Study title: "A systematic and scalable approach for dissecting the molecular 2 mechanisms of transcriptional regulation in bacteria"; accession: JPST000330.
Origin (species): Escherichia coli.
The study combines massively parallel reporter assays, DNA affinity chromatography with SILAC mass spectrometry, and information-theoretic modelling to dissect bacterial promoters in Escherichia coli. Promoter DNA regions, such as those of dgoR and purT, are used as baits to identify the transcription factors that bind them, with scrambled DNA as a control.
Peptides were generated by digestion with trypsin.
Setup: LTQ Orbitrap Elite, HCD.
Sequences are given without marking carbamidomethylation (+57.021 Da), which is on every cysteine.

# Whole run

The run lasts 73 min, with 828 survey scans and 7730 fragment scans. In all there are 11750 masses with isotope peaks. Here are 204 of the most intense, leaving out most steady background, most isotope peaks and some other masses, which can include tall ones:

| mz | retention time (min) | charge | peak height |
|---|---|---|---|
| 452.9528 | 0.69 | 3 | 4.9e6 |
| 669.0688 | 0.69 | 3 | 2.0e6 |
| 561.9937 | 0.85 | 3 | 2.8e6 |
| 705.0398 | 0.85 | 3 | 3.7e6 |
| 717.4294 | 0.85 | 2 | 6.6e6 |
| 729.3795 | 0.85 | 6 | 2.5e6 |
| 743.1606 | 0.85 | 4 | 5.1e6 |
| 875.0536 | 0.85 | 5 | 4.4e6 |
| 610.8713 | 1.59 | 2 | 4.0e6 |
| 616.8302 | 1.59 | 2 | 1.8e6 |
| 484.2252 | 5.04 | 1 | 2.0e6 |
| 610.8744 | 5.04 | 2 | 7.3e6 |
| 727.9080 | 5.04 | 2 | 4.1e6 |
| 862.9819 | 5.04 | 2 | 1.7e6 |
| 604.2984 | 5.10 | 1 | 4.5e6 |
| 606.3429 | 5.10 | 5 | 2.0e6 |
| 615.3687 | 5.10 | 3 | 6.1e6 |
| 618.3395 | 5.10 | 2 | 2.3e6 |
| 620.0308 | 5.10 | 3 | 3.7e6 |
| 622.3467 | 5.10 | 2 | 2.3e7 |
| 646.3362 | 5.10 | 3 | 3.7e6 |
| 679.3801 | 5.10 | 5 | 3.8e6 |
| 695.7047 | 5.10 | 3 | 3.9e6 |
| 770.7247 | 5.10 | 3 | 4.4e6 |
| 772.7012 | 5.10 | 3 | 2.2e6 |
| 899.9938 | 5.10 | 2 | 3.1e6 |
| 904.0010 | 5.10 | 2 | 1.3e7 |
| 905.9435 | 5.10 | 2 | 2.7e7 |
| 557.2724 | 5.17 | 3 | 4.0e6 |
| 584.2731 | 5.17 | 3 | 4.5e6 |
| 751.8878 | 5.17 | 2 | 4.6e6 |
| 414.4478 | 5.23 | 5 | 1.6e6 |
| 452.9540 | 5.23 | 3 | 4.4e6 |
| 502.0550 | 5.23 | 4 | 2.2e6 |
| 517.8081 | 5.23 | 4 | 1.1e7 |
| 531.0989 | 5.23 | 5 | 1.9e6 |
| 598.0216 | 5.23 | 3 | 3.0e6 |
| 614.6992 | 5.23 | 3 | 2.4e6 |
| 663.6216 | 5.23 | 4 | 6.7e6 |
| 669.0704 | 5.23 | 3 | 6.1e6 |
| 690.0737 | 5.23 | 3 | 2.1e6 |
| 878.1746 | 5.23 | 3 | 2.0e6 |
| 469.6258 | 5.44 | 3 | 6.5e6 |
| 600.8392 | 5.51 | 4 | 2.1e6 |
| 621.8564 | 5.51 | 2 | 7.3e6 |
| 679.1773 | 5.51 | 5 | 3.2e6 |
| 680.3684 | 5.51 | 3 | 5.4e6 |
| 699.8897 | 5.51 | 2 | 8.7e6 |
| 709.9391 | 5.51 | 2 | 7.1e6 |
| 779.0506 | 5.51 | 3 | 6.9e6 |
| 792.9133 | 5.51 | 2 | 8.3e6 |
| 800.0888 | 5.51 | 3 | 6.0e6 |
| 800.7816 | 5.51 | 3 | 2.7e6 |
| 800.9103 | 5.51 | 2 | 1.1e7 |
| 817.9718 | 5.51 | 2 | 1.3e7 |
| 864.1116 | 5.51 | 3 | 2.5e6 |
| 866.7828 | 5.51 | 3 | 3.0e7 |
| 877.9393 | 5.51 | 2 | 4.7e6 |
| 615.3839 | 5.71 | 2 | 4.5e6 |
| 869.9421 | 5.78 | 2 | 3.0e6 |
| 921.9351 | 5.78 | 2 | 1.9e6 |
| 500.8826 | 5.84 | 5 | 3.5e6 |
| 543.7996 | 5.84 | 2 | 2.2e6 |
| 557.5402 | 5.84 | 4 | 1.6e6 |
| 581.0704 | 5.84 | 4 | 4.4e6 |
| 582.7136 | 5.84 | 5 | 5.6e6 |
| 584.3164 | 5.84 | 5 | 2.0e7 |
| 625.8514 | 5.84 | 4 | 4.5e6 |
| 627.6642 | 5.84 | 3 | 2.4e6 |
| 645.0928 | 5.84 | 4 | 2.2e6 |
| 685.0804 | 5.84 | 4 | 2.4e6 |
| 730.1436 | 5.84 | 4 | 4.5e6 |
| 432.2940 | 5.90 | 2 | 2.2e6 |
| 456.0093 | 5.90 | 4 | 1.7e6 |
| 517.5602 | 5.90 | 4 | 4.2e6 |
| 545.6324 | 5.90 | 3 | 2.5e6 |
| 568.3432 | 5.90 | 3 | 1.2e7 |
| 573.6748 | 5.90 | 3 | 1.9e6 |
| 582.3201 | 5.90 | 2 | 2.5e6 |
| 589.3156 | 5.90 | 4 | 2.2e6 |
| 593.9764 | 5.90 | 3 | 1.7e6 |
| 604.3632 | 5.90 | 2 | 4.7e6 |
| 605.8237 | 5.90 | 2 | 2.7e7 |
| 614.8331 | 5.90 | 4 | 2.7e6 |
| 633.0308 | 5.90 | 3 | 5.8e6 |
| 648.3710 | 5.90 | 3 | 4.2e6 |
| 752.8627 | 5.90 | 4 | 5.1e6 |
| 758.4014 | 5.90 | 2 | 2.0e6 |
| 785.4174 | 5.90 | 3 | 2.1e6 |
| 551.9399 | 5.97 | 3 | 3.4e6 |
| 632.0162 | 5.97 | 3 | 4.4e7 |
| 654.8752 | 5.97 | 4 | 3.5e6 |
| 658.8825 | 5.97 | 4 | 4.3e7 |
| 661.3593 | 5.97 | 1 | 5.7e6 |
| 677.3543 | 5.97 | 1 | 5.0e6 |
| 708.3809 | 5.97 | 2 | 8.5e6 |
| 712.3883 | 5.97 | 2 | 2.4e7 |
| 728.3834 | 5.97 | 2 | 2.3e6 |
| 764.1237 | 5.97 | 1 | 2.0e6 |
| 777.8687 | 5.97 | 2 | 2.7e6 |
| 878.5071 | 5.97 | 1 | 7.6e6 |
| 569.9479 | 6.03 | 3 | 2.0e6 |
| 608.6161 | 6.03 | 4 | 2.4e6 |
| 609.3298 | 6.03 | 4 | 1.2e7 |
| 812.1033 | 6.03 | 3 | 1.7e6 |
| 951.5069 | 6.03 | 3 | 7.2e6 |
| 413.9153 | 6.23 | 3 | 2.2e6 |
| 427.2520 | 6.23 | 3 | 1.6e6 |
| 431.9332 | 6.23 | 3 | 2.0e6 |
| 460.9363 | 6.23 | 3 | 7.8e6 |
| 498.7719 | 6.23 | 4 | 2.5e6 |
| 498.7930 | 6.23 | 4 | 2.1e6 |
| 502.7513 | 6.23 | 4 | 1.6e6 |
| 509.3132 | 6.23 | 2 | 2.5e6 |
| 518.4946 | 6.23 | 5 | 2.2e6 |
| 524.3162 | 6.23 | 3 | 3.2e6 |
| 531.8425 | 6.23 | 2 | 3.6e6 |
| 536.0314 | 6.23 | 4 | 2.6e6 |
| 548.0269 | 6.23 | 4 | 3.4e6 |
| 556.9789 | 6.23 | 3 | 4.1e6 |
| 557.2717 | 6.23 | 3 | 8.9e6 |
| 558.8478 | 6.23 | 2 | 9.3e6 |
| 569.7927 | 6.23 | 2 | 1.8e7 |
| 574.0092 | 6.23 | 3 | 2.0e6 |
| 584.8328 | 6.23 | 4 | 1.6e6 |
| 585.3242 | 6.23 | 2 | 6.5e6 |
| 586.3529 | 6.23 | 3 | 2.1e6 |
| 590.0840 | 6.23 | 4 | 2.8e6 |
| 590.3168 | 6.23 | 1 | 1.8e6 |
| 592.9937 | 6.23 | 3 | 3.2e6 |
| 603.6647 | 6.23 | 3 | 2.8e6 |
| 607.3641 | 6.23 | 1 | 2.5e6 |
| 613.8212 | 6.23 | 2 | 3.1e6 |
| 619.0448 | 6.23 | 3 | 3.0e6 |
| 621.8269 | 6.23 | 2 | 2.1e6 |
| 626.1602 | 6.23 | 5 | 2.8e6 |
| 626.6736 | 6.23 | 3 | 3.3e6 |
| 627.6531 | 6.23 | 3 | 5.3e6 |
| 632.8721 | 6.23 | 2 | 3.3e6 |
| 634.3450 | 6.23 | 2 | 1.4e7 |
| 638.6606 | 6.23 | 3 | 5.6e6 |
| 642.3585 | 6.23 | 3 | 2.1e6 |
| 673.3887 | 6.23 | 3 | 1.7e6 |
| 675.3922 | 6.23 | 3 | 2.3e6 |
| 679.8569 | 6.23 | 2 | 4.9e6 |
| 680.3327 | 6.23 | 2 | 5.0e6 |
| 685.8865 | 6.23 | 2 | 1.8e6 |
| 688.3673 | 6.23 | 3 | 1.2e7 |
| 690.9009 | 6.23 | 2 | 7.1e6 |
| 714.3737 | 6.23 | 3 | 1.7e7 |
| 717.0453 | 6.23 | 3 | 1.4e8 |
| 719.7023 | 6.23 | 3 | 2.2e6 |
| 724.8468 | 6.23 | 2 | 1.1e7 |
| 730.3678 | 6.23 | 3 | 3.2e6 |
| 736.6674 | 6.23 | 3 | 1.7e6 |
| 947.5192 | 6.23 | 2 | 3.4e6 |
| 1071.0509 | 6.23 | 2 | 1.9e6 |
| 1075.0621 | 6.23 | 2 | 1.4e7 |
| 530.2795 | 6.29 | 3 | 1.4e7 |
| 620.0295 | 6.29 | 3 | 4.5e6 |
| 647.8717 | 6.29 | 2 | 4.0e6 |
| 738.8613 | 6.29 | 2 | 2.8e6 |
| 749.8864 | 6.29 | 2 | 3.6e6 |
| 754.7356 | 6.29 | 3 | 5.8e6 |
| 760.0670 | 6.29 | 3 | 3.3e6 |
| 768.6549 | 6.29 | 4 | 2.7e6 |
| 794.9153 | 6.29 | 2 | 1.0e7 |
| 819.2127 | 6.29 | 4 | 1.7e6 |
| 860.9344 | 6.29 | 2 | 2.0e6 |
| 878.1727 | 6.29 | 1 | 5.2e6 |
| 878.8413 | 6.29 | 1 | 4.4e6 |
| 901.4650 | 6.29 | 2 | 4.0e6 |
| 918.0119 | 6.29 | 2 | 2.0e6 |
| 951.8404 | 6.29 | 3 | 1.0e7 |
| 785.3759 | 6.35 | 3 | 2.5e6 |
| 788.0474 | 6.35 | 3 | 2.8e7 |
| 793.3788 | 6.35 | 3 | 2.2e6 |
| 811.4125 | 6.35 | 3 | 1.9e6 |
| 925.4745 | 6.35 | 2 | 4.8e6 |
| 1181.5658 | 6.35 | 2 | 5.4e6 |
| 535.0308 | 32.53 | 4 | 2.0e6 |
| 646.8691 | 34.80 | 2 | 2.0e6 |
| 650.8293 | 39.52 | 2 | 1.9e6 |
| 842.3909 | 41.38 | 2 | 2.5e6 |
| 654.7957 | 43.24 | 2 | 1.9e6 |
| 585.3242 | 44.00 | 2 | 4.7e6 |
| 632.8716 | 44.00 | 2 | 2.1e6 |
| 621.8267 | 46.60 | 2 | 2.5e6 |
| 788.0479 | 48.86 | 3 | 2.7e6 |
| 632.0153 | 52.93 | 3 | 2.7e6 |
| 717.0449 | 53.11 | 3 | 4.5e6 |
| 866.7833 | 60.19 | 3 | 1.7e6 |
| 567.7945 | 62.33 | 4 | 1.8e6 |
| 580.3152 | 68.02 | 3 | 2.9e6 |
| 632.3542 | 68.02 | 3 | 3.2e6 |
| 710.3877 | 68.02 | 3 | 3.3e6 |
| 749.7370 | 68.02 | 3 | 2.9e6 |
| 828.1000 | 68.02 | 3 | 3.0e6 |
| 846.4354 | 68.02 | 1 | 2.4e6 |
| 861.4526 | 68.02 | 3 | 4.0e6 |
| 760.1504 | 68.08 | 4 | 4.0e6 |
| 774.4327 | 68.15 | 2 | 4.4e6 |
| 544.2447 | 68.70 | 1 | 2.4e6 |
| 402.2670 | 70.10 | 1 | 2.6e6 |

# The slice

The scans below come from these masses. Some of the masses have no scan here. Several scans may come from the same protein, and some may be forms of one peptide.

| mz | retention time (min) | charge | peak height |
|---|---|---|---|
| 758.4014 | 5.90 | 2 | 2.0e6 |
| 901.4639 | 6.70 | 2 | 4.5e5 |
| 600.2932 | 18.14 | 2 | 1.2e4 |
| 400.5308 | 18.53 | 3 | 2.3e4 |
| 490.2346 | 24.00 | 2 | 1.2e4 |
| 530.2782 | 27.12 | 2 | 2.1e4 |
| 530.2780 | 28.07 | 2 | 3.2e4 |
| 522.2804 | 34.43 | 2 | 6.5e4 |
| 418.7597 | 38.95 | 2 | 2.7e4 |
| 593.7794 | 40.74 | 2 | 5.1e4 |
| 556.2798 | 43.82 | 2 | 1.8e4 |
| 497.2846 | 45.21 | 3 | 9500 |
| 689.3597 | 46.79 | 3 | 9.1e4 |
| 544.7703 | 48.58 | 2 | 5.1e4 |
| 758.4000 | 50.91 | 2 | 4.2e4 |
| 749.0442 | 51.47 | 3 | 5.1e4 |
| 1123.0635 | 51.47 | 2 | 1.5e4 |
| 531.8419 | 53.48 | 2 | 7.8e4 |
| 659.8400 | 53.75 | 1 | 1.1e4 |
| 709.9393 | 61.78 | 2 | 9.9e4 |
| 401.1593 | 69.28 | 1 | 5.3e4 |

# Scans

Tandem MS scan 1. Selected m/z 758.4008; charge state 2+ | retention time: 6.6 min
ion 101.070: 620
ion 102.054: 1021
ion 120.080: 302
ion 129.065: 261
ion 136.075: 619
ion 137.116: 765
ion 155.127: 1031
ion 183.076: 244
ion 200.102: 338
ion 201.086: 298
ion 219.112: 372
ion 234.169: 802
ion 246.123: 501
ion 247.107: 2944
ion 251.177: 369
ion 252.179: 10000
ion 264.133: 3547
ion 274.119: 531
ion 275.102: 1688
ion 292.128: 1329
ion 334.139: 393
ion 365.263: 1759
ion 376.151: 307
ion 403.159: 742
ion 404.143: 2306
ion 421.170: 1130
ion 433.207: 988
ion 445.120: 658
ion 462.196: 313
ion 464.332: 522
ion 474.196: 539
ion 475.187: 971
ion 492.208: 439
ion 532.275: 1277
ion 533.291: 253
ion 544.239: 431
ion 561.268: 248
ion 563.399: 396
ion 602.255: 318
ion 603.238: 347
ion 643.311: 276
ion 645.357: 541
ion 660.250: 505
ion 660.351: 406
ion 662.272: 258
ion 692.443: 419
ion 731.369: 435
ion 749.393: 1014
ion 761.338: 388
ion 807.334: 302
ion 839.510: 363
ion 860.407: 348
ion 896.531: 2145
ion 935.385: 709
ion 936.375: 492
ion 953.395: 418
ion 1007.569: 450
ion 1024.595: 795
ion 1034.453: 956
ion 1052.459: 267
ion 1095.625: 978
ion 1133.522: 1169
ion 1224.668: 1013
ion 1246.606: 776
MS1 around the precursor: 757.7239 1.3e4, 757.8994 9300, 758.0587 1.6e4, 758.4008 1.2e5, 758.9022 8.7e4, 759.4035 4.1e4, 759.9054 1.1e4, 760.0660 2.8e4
Likeliest peptide: QYEAQGFEVVIPK(+8.01)
Estimated confidence: 99%
Alternative assignments: -
From: Thiosulfate-binding protein (cysP, P16700)
What each peak is:
  101.070 a1
  102.054 immonium E
  120.080 immonium F
  136.075 immonium Y
  137.116 y1-H2O
  155.127 y1
  183.076 int(EA-H2O)
  200.102 int(AQ)
  201.086 int(EA)
  234.169 y2-H2O
  252.179 y2
  264.133 a2
  274.119 b2-H2O
  275.102 b2-NH3
  292.128 b2
  334.139 int(GFE)
  365.263 y3
  403.159 b3-H2O
  404.143 b3-NH3
  421.170 b3
  433.207 int(GFEV)
  462.196 int(QGFE)
  464.332 y4
  474.196 b4-H2O
  492.208 b4
  563.399 y5
  602.255 b5-H2O
  603.238 b5-NH3
  692.443 y6
  749.393 precursor-H2O^2
  807.334 b7-NH3
  839.510 y7
  896.531 y8
  935.385 b8-H2O
  936.375 b8-NH3
  953.395 b8
  1007.569 y9-NH3
  1024.595 y9
  1034.453 b9-H2O
  1052.459 b9
  1095.625 y10
  1133.522 b10-H2O
  1224.668 y11
  1246.606 b11-H2O

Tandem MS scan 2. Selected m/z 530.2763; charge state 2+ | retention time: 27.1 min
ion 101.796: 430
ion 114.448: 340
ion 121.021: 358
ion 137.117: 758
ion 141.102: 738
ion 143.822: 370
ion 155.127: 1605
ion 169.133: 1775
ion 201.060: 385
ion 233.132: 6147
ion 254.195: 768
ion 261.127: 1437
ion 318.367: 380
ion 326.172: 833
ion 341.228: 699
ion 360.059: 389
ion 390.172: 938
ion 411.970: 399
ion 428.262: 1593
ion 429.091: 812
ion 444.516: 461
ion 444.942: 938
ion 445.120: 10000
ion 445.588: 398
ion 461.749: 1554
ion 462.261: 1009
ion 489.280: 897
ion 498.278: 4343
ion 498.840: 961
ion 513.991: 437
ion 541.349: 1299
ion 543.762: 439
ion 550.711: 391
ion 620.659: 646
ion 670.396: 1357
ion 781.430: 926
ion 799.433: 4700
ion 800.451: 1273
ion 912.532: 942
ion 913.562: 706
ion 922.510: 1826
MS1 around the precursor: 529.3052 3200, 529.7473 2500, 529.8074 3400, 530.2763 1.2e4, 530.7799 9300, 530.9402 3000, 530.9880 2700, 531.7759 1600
Likeliest peptide: M(+15.99)LEEISSVK(+8.01)
Estimated confidence: 99%
Alternative assignments: -
From: Citrate synthase (gltA, P0ABH7)
What each peak is:
  137.117 y1-H2O
  155.127 y1
  233.132 a2
  254.195 y2
  261.127 b2
  326.172 b3-CH4SO
  341.228 y3
  390.172 b3
  428.262 y4
  498.278 precursor-CH4SO^2
  541.349 y5
  670.396 y6
  781.430 y7-H2O
  799.433 y7
  912.532 y8

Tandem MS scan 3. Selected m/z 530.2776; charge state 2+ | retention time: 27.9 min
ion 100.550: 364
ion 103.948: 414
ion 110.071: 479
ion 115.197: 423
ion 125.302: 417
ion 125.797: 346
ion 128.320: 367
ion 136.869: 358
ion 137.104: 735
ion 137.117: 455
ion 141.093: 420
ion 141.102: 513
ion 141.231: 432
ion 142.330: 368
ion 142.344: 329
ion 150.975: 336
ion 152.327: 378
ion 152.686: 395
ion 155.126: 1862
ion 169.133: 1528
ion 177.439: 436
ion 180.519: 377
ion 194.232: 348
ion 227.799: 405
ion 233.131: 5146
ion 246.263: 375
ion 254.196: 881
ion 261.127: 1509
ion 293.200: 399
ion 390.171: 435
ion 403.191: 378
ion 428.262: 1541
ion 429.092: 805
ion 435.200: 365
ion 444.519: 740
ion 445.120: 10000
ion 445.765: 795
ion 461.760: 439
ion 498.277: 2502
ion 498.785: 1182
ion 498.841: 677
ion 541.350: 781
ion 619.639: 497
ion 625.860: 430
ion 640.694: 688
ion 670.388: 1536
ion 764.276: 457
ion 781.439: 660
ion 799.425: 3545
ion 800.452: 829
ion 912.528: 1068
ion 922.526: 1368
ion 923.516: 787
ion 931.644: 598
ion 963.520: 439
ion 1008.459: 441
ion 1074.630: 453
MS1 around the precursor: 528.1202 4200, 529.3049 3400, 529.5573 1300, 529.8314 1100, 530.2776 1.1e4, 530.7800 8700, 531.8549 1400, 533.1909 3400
Same precursor as scan 2. Recurring here: scan 2's b3, y1, y2, y4, y5, y6, y7 and y8.
Likeliest peptide: M(+15.99)LEEISSVK(+8.01)
Estimated confidence: 99%
Alternative assignments: -
From: Citrate synthase (gltA, P0ABH7)
What each peak is:
  137.117 y1-H2O
  155.126 y1
  233.131 a2
  254.196 y2
  261.127 b2
  390.171 b3
  428.262 y4
  498.277 precursor-CH4SO^2
  541.350 y5
  670.388 y6
  799.425 y7
  912.528 y8

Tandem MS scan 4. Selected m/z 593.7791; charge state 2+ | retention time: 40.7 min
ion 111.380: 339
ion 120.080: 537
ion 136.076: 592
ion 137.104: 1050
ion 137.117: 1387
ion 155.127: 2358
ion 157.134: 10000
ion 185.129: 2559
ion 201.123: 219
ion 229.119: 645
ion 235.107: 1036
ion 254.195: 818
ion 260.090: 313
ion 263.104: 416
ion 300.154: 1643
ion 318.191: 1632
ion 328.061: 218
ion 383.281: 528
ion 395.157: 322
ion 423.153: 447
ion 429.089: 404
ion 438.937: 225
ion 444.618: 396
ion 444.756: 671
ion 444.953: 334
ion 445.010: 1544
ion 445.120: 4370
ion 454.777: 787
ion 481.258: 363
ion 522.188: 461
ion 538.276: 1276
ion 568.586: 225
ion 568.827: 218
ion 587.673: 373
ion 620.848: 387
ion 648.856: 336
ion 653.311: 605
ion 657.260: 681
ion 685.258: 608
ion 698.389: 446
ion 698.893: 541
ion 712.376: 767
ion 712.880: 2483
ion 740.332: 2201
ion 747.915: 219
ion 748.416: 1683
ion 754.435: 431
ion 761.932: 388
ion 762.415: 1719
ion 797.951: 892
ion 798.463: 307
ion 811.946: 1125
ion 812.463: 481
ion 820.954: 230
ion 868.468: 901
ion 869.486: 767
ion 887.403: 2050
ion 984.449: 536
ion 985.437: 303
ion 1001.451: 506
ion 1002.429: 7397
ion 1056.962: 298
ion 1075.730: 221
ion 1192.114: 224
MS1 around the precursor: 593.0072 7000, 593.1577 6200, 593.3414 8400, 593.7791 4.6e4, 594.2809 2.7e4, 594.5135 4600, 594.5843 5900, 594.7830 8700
Likeliest peptide: AIDFSDGYYK(+8.01)
Estimated confidence: 99%
Alternative assignments: -
From: Glutamine-binding periplasmic protein (glnH, P0AEQ5)
What each peak is:
  120.080 immonium F
  136.076 immonium Y
  137.117 y1-H2O
  155.127 y1
  157.134 a2
  185.129 b2
  201.123 int(ID-CO)
  229.119 int(ID)
  235.107 int(FS)
  260.090 int(SDG)
  263.104 int(DF)
  300.154 b3
  318.191 y2
  423.153 int(SDGY)
  481.258 y3
  538.276 y4
  740.332 y6
  887.403 y7
  1002.429 y8

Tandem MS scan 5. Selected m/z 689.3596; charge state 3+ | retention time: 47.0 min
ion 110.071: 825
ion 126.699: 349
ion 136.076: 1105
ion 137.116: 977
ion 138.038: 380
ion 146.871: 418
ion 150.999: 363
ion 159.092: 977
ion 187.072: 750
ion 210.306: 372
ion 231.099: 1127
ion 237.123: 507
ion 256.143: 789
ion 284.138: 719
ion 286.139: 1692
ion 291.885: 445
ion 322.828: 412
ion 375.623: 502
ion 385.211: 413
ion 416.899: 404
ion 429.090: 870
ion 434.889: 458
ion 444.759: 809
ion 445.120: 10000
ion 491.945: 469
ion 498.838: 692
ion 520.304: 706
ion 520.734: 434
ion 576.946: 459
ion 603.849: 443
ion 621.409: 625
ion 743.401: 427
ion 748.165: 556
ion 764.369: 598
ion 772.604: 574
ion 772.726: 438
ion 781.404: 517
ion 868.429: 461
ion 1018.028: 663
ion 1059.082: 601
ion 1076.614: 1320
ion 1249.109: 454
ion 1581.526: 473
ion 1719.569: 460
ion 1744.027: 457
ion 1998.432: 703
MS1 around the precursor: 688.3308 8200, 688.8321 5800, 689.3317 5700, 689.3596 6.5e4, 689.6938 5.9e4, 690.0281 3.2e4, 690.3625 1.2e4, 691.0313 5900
Likeliest peptide: ADVVTYNQVTDVQILHDK(+8.01)
Estimated confidence: 60%
Alternative assignments: -
From: Thiosulfate-binding protein (cysP, P16700), if the peptide is right
What each peak is:
  110.071 immonium H
  136.076 immonium Y
  137.116 y1-H2O
  187.072 b2
  286.139 b3
  385.211 b4
  520.304 y4

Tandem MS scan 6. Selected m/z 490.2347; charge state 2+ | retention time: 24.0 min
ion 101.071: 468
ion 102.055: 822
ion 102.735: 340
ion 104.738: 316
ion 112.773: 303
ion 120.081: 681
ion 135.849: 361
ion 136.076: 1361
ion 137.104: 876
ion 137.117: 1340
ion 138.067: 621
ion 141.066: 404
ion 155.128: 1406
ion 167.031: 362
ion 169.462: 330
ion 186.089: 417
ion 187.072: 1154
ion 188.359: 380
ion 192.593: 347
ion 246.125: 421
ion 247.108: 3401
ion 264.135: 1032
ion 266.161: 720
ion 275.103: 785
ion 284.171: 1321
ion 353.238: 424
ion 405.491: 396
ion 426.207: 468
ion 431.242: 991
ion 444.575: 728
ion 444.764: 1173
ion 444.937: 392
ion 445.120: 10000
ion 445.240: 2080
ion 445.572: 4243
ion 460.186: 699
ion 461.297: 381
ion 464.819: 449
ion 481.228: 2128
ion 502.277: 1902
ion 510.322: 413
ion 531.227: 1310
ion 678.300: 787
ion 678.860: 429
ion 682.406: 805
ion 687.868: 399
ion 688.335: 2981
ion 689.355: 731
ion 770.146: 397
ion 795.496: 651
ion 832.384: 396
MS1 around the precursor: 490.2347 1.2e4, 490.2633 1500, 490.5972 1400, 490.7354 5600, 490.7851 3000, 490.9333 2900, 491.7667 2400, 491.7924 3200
Likeliest peptide: QYGEAFEK(+8.01)
Estimated confidence: 99%
Alternative assignments: -
From: Dihydrolipoyllysine-residue succinyltransferase component of 2-oxoglutarate dehydrogenase complex (sucB, P0AFG7)
What each peak is:
  101.071 a1
  102.055 immonium E
  120.081 immonium F
  136.076 immonium Y
  137.117 y1-H2O
  155.128 y1
  264.135 a2
  266.161 y2-H2O
  275.103 b2-NH3
  284.171 y2
  426.207 y7^2
  431.242 y3
  460.186 b4-H2O
  481.228 precursor-H2O^2
  502.277 y4
  531.227 b5-H2O
  688.335 y6

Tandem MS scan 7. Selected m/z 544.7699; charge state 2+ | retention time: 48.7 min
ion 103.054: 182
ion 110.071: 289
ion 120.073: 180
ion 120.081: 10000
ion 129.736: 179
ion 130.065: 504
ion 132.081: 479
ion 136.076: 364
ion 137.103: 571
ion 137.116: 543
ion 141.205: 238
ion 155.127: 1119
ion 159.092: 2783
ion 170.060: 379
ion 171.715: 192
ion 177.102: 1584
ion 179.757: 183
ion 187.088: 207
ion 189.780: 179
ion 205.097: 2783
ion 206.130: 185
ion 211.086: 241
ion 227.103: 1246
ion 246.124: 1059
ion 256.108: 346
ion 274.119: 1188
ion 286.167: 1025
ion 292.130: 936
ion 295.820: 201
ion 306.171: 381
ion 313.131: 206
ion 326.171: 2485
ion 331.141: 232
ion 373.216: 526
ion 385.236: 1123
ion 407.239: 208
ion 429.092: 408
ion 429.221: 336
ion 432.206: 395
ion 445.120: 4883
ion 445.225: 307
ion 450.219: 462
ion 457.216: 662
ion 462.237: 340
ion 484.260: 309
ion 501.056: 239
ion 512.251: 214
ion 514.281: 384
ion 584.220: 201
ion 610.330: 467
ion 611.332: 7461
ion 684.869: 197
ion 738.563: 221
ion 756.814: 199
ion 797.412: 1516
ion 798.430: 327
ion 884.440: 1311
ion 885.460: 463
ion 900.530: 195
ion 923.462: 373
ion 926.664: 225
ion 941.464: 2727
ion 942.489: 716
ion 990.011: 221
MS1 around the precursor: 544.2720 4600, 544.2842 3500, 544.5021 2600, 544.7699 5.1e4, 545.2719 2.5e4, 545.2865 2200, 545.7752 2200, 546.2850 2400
Likeliest peptide: FGSWPEVMK(+8.01)
Estimated confidence: 99%
Alternative assignments: -
From: Thiosulfate-binding protein (cysP, P16700)
What each peak is:
  120.081 immonium F
  137.116 y1-H2O
  155.127 y1
  159.092 immonium W
  177.102 a2
  187.088 b2-H2O
  205.097 b2
  227.103 int(PE)
  274.119 b3-H2O
  286.167 y2
  292.130 b3
  306.171 y5^2
  313.131 int(GSW-H2O)
  326.171 int(PEV)
  331.141 int(GSW)
  385.236 y3
  512.251 int(WPEV)
  514.281 y4
  611.332 y5
  797.412 y6
  884.440 y7
  923.462 y8-H2O
  941.464 y8

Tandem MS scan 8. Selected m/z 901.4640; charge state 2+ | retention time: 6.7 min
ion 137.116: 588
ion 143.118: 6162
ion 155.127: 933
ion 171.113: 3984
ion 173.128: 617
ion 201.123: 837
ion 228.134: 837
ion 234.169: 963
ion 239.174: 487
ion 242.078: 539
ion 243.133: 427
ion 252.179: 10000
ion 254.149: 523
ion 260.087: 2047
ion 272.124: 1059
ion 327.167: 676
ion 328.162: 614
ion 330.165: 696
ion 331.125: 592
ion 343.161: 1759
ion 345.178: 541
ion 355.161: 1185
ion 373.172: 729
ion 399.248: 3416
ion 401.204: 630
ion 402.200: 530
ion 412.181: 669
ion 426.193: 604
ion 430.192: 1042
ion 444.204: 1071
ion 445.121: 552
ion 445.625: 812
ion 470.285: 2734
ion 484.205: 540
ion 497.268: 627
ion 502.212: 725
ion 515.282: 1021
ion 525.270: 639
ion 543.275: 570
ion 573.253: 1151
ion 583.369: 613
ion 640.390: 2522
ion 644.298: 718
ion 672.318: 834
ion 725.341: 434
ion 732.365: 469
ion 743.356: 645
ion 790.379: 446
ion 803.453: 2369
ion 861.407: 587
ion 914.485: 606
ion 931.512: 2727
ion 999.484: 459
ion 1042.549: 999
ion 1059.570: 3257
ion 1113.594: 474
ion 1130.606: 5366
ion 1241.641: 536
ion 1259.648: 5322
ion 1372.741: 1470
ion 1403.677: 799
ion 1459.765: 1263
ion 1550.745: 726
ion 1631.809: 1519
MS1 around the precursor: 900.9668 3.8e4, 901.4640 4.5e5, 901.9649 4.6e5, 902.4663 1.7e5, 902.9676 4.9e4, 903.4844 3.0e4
Likeliest peptide: AVGDSLEAQQYGIAFPK(+8.01)
Estimated confidence: 99%
Alternative assignments: -
From: Glutamine-binding periplasmic protein (glnH, P0AEQ5)
What each peak is:
  137.116 y1-H2O
  143.118 a2
  155.127 y1
  171.113 b2
  173.128 int(SL-CO)
  201.123 int(SL)
  228.134 b3
  234.169 y2-H2O
  242.078 int(GDS-H2O)
  243.133 int(LE)
  252.179 y2
  260.087 int(GDS)
  272.124 int(VGD)
  328.162 int(AQQ)
  330.165 int(SLE)
  343.161 b4
  373.172 int(GDSL)
  399.248 y3
  401.204 int(SLEA)
  402.200 a5
  412.181 b5-H2O
  430.192 b5
  470.285 y4
  515.282 a6
  525.270 b6-H2O
  543.275 b6
  583.369 y5
  640.390 y6
  672.318 b7
  725.341 b8-H2O
  743.356 b8
  803.453 y7
  914.485 y8-NH3
  931.512 y8
  1042.549 y9-NH3
  1059.570 y9
  1130.606 y10
  1241.641 y11-H2O
  1259.648 y11
  1372.741 y12
  1403.677 b14
  1459.765 y13
  1550.745 b15
  1631.809 y15

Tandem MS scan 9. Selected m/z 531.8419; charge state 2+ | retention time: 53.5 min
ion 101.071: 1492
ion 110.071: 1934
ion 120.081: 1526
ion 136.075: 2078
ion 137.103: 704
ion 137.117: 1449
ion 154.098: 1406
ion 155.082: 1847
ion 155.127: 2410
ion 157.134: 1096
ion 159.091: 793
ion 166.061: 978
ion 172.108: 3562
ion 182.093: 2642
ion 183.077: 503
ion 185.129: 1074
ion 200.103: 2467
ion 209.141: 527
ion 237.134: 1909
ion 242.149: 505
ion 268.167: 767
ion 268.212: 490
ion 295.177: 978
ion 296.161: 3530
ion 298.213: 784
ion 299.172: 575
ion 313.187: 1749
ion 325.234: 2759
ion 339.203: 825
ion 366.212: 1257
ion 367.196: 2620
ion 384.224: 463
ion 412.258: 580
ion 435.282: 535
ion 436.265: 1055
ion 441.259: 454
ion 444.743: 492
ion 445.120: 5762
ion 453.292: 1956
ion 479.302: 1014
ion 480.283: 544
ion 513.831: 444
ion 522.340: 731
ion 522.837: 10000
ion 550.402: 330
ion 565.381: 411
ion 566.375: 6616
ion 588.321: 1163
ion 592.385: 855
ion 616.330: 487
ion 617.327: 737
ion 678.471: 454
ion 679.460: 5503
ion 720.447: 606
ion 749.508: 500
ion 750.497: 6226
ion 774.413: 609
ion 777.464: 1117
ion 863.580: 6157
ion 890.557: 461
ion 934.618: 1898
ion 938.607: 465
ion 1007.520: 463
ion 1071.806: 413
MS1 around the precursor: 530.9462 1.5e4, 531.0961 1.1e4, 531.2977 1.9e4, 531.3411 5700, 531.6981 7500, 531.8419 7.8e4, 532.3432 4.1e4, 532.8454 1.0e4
Likeliest peptide: QALAILQGLK(+8.01)
Estimated confidence: 99%
Alternative assignments: -
From: Thiosulfate-binding protein (cysP, P16700)
What each peak is:
  101.071 a1
  137.117 y1-H2O
  155.127 y1
  157.134 int(AL-CO)
  172.108 a2
  182.093 b2-H2O
  183.077 b2-NH3
  185.129 int(AL)
  200.103 b2
  242.149 int(LQ)
  268.212 y2
  295.177 b3-H2O
  296.161 b3-NH3
  298.213 int(LAI)
  299.172 int(LQG)
  313.187 b3
  325.234 y3
  366.212 b4-H2O
  367.196 b4-NH3
  384.224 b4
  412.258 int(ILQG)
  435.282 y4-H2O
  436.265 y4-NH3
  453.292 y4
  479.302 b5-H2O
  480.283 b5-NH3
  522.837 precursor-H2O^2
  566.375 y5
  592.385 b6-H2O
  679.460 y6
  720.447 b7-H2O
  750.497 y7
  777.464 b8-H2O
  863.580 y8
  934.618 y9

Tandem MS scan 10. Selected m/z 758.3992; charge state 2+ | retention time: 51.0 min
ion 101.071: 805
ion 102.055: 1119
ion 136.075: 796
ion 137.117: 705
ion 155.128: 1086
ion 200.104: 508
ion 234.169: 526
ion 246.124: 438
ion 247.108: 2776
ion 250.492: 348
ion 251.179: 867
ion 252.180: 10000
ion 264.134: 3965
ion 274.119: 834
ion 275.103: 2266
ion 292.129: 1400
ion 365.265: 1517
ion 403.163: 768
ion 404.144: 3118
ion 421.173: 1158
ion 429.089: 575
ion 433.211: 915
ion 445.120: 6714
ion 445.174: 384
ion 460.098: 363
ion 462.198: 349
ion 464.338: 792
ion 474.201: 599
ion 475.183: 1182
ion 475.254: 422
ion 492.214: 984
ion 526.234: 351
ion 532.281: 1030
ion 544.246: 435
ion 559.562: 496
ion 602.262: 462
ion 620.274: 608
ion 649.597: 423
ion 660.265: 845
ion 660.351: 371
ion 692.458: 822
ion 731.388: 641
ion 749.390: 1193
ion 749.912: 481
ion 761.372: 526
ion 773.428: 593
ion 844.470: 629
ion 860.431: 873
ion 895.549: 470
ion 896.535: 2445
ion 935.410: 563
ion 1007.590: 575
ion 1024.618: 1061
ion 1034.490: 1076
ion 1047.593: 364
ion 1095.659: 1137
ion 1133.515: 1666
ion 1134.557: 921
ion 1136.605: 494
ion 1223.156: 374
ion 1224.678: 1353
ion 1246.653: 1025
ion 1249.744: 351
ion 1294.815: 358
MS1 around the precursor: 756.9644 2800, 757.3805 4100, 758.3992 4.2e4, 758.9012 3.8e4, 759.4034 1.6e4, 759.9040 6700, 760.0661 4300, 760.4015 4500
Same precursor as scan 1, but 44 min later. Shared peaks include that scan's b3, b4, y1, y2, y3, y4, y8 and y11.
Likeliest peptide: QYEAQGFEVVIPK(+8.01)
Estimated confidence: 99%
Alternative assignments: -
From: Thiosulfate-binding protein (cysP, P16700)
What each peak is:
  101.071 a1
  102.055 immonium E
  136.075 immonium Y
  137.117 y1-H2O
  155.128 y1
  200.104 int(AQ)
  234.169 y2-H2O
  252.180 y2
  264.134 a2
  274.119 b2-H2O
  275.103 b2-NH3
  292.129 b2
  365.265 y3
  403.163 b3-H2O
  404.144 b3-NH3
  421.173 b3
  433.211 int(GFEV)
  462.198 int(QGFE)
  464.338 y4
  474.201 b4-H2O
  475.183 b4-NH3
  475.254 int(FEVV)
  492.214 b4
  602.262 b5-H2O
  620.274 b5
  660.265 b6-NH3
  749.390 precursor-H2O^2
  896.535 y8
  1133.515 b10-H2O
  1224.678 y11

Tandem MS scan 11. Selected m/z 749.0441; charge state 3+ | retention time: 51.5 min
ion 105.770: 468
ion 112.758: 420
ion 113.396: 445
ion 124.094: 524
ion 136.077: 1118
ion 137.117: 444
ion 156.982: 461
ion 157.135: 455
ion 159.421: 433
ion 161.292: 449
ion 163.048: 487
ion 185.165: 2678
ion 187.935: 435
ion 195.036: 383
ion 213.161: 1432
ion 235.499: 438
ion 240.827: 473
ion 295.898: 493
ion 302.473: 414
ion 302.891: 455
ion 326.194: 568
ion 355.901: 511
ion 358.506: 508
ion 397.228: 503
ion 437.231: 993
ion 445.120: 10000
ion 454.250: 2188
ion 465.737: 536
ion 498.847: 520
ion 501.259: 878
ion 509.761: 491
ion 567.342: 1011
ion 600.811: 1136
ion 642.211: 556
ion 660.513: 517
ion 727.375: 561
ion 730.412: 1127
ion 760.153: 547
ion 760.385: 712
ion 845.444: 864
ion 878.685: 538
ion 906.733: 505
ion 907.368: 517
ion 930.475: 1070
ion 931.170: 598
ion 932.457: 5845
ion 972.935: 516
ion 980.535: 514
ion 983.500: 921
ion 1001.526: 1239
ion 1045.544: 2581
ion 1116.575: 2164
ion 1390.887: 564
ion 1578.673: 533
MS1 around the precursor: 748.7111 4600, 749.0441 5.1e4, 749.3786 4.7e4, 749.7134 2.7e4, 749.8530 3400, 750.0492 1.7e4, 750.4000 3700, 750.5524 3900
Likeliest peptide: VIGTATSENGAQAISDYLGANGK(+8.01)
Estimated confidence: 90%
Alternative assignments: -
From: 3-oxoacyl-[acyl-carrier-protein] reductase FabG (fabG, P0AEK2)
What each peak is:
  136.077 immonium Y
  137.117 y1-H2O
  185.165 a2
  213.161 b2
  326.194 y3
  397.228 y4
  437.231 y5-NH3
  454.250 y5
  567.342 y6
  730.412 y7
  932.457 y9
  1045.544 y10
  1116.575 y11

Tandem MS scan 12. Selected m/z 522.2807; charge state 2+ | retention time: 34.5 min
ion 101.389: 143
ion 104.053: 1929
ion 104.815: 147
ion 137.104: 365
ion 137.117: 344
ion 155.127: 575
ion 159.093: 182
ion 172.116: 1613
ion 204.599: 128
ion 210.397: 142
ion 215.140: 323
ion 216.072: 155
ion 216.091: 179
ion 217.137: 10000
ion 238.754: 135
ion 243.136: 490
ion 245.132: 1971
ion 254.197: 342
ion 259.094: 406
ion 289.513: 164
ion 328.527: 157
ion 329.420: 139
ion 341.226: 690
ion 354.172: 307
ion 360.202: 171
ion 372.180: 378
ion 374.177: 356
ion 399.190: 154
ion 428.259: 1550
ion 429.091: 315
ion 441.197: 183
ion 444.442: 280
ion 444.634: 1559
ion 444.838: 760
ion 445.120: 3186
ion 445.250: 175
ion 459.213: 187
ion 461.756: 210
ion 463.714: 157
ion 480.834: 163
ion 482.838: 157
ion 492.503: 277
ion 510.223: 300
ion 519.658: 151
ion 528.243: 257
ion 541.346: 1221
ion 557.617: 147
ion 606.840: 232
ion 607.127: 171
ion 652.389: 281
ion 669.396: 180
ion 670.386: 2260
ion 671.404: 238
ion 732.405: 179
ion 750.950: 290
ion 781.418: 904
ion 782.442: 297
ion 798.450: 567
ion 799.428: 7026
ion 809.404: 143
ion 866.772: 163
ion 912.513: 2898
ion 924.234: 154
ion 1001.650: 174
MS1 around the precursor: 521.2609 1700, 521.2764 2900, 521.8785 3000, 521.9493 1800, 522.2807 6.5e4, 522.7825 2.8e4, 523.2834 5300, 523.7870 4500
Compared with scan 2, the neutral mass is about 15.99 Da lighter. The peaks in common include that scan's y1, y2, y3, y4, y5, y6, y7 and y8. Moved by the same mass: that scan's b2 to 245.132, b3 to 374.177.
Likeliest peptide: MLEEISSVK(+8.01)
Estimated confidence: 99%
Alternative assignments: -
From: Citrate synthase (gltA, P0ABH7)
What each peak is:
  104.053 immonium M
  137.117 y1-H2O
  155.127 y1
  215.140 int(LE-CO)
  217.137 a2
  243.136 int(LE)
  245.132 b2
  254.197 y2
  259.094 int(EE)
  341.226 y3
  374.177 b3
  428.259 y4
  541.346 y5
  670.386 y6
  781.418 y7-H2O
  799.428 y7
  912.513 y8

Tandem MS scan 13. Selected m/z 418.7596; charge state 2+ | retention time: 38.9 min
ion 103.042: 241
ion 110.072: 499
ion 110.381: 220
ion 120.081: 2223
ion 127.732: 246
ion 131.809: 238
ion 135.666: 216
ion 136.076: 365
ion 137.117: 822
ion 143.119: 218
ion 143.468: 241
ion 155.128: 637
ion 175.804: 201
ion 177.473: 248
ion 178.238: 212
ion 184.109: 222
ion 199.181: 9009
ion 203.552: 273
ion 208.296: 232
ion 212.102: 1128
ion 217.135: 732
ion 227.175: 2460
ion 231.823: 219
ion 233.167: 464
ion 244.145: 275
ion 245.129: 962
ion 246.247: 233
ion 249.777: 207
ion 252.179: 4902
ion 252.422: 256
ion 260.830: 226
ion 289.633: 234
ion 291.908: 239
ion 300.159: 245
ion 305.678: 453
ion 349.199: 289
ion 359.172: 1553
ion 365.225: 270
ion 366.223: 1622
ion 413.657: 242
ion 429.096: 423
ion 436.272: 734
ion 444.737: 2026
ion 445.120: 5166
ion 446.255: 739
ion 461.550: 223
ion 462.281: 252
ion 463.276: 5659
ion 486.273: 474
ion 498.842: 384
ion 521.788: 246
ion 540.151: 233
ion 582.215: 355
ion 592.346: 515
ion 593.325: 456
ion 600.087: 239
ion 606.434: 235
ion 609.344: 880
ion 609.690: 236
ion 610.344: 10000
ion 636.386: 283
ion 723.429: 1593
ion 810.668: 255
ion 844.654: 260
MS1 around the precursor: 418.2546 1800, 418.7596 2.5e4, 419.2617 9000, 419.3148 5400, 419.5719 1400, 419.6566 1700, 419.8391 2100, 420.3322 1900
Likeliest peptide: LIFPNPK(+8.01)
Estimated confidence: 99%
Alternative assignments: -
From: Thiosulfate-binding protein (cysP, P16700)
What each peak is:
  120.081 immonium F
  137.117 y1-H2O
  155.128 y1
  184.109 int(PN-CO)
  199.181 a2
  212.102 int(PN)
  217.135 int(FP-CO)
  227.175 b2
  245.129 int(FP)
  252.179 y2
  305.678 y5^2
  349.199 y3-NH3
  359.172 int(FPN)
  366.223 y3
  463.276 y4
  610.344 y5
  723.429 y6

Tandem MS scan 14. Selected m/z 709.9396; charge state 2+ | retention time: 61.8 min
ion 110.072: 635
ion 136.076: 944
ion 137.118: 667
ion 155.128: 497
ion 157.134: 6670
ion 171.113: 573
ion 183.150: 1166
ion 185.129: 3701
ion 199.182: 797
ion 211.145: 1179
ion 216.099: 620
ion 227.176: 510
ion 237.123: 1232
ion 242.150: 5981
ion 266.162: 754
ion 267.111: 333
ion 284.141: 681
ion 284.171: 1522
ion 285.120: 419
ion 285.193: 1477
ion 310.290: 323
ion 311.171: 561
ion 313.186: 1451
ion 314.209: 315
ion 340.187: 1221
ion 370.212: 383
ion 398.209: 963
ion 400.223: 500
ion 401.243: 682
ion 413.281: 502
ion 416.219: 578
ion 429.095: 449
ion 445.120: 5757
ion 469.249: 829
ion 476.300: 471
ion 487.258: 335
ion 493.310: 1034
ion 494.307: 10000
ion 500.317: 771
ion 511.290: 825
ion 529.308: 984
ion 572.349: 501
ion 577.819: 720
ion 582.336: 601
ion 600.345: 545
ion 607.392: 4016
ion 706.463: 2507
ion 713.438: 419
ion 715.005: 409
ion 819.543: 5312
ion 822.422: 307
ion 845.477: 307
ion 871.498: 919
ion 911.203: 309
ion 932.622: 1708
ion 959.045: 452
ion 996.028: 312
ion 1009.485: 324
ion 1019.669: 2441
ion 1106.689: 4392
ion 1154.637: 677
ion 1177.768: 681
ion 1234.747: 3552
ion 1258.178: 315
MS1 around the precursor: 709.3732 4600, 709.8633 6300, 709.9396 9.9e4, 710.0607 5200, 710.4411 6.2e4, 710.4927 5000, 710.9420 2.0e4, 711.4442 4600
Likeliest peptide: ALGASSILVLPIEK(+8.01)
Estimated confidence: 99%
Alternative assignments: -
From: ATP phosphoribosyltransferase (hisG, Q8X8T4)
What each peak is:
  137.118 y1-H2O
  155.128 y1
  157.134 a2
  171.113 int(LG)
  183.150 int(LP-CO)
  185.129 b2
  199.182 int(IL-CO)
  211.145 int(LP)
  216.099 int(GAS)
  227.176 int(IL)
  242.150 b3
  266.162 y2-H2O
  284.171 y2
  285.193 a4
  313.186 b4
  314.209 int(SIL)
  340.187 int(PIE)
  400.223 b5
  401.243 int(SSIL)
  469.249 b6-H2O
  476.300 y4-H2O
  487.258 b6
  494.307 y4
  582.336 b7-H2O
  600.345 b7
  607.392 y5
  706.463 y6
  819.543 y7
  932.622 y8
  1019.669 y9
  1106.689 y10
  1234.747 y12

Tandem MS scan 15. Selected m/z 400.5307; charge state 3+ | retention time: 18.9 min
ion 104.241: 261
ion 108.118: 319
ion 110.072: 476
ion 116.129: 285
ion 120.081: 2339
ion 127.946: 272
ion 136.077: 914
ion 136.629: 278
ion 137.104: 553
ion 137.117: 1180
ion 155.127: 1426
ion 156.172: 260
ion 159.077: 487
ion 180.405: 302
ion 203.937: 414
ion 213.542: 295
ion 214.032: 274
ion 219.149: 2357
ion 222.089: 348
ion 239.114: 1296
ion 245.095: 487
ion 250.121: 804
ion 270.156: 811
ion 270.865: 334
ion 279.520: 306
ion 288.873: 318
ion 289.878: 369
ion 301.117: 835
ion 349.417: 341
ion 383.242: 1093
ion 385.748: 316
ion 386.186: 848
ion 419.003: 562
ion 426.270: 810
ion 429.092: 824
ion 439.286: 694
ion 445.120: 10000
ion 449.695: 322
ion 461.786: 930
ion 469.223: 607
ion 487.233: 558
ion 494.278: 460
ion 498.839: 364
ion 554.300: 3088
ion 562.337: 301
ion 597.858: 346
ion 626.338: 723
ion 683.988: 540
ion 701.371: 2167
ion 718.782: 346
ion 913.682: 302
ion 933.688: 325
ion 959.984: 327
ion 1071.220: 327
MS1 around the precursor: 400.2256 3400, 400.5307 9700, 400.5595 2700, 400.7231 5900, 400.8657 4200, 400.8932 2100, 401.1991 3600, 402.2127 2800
Likeliest peptide: THFTSGGELDK(+8.01)
Estimated confidence: 99%
Alternative assignments: -
From: Thiosulfate-binding protein (cysP, P16700)
What each peak is:
  110.072 immonium H
  120.081 immonium F
  137.117 y1-H2O
  155.127 y1
  239.114 b2
  270.156 y2
  383.242 y3
  386.186 b3
  469.223 b4-H2O
  487.233 b4
  494.278 y4-H2O

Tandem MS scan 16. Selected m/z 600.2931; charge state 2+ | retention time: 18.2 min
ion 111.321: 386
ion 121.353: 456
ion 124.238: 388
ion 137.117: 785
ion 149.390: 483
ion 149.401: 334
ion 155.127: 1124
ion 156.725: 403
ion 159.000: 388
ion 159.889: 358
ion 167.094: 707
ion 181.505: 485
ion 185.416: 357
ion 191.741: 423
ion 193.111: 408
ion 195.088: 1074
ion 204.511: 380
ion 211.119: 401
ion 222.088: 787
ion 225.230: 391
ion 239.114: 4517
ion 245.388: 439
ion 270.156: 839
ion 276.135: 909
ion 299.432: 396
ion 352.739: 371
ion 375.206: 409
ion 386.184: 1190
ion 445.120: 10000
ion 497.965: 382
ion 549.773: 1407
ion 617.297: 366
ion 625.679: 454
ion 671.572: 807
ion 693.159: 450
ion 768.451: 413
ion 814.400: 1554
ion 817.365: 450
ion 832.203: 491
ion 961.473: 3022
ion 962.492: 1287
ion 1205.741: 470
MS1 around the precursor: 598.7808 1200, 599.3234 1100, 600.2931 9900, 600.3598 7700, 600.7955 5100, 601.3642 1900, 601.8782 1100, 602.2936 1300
Same neutral mass as scan 15, at another charge. Shared peaks include scan 15's b2, b3, y1 and y2.
Likeliest peptide: THFTSGGELDK(+8.01)
Estimated confidence: 99%
Alternative assignments: -
From: Thiosulfate-binding protein (cysP, P16700)
What each peak is:
  137.117 y1-H2O
  155.127 y1
  211.119 a2
  239.114 b2
  270.156 y2
  386.184 b3
  549.773 y10^2
  814.400 y8
  961.473 y9

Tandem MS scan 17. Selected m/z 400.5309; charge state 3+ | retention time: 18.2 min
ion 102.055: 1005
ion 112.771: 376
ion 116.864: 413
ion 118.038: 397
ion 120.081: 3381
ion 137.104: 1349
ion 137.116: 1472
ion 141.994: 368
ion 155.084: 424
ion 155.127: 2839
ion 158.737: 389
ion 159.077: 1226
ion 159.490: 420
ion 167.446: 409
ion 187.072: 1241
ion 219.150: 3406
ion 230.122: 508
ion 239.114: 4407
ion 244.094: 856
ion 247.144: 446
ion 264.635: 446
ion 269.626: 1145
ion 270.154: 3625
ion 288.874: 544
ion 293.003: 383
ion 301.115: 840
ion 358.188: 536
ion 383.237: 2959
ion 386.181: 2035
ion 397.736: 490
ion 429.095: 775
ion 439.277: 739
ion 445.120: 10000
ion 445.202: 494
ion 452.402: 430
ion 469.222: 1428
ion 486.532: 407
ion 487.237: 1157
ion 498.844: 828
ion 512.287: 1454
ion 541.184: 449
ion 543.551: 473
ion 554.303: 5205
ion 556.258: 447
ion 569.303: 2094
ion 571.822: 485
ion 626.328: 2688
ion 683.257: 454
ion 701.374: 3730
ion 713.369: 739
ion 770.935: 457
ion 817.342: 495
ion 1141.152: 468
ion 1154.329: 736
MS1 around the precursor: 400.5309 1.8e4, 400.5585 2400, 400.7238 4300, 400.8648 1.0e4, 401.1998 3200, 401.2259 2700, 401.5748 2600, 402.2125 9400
Same precursor as scan 15. The peaks in common include that scan's b2, b3, b4, y1, y2 and y3.
Likeliest peptide: THFTSGGELDK(+8.01)
Estimated confidence: 99%
Alternative assignments: -
From: Thiosulfate-binding protein (cysP, P16700)
What each peak is:
  102.055 immonium E
  120.081 immonium F
  137.116 y1-H2O
  155.127 y1
  159.077 int(GE-CO)
  187.072 int(GE)
  239.114 b2
  244.094 int(GGE)
  270.154 y2
  358.188 a3
  383.237 y3
  386.181 b3
  469.222 b4-H2O
  487.237 b4
  512.287 y4
  556.258 b5-H2O
  569.303 y5
  626.328 y6
  713.369 y7
  817.342 b8

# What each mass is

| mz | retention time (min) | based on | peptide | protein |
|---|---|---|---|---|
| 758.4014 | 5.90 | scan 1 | QYEAQGFEVVIPK(+8.01) | cysP |
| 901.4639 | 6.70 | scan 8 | AVGDSLEAQQYGIAFPK(+8.01) | glnH |
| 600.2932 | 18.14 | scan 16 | THFTSGGELDK(+8.01) | cysP |
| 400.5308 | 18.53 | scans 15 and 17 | THFTSGGELDK(+8.01) | cysP |
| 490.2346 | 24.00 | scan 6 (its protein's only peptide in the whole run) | QYGEAFEK(+8.01) | sucB (rests on one peptide) |
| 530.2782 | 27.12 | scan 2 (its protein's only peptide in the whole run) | M(+15.99)LEEISSVK(+8.01) | gltA (rests on one peptide) |
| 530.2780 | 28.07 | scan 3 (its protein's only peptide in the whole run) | M(+15.99)LEEISSVK(+8.01) | gltA (rests on one peptide) |
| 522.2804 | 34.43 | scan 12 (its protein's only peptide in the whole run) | MLEEISSVK(+8.01) | gltA (rests on one peptide) |
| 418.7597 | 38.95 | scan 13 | LIFPNPK(+8.01) | cysP |
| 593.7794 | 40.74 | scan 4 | AIDFSDGYYK(+8.01) | glnH |
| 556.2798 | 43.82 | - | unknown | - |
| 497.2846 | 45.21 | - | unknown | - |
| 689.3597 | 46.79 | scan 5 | ADVVTYNQVTDVQILHDK(+8.01) (uncertain) | cysP, if the peptide is right |
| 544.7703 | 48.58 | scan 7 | FGSWPEVMK(+8.01) | cysP |
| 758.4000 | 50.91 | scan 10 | QYEAQGFEVVIPK(+8.01) | cysP |
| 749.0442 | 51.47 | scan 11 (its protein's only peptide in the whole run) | VIGTATSENGAQAISDYLGANGK(+8.01) | fabG (rests on one peptide) |
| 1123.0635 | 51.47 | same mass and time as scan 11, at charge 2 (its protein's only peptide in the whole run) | VIGTATSENGAQAISDYLGANGK(+8.01) | fabG (rests on one peptide) |
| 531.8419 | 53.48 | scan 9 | QALAILQGLK(+8.01) | cysP |
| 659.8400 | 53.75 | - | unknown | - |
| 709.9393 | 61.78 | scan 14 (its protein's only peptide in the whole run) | ALGASSILVLPIEK(+8.01) | hisG (rests on one peptide) |
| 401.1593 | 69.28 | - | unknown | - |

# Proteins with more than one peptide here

- Scans 1, 7, 9, 10, 13, 15, 16 and 17: 5 peptides of Thiosulfate-binding protein (cysP, P16700). These scans cover residues 72-81, 147-153, 227-239 and 312-331 of its 338 residues. Scan 5 may belong here too.
- Scans 4 and 8: 2 peptides of Glutamine-binding periplasmic protein (glnH, P0AEQ5). These scans cover residues 100-109 and 197-213 of its 248 residues.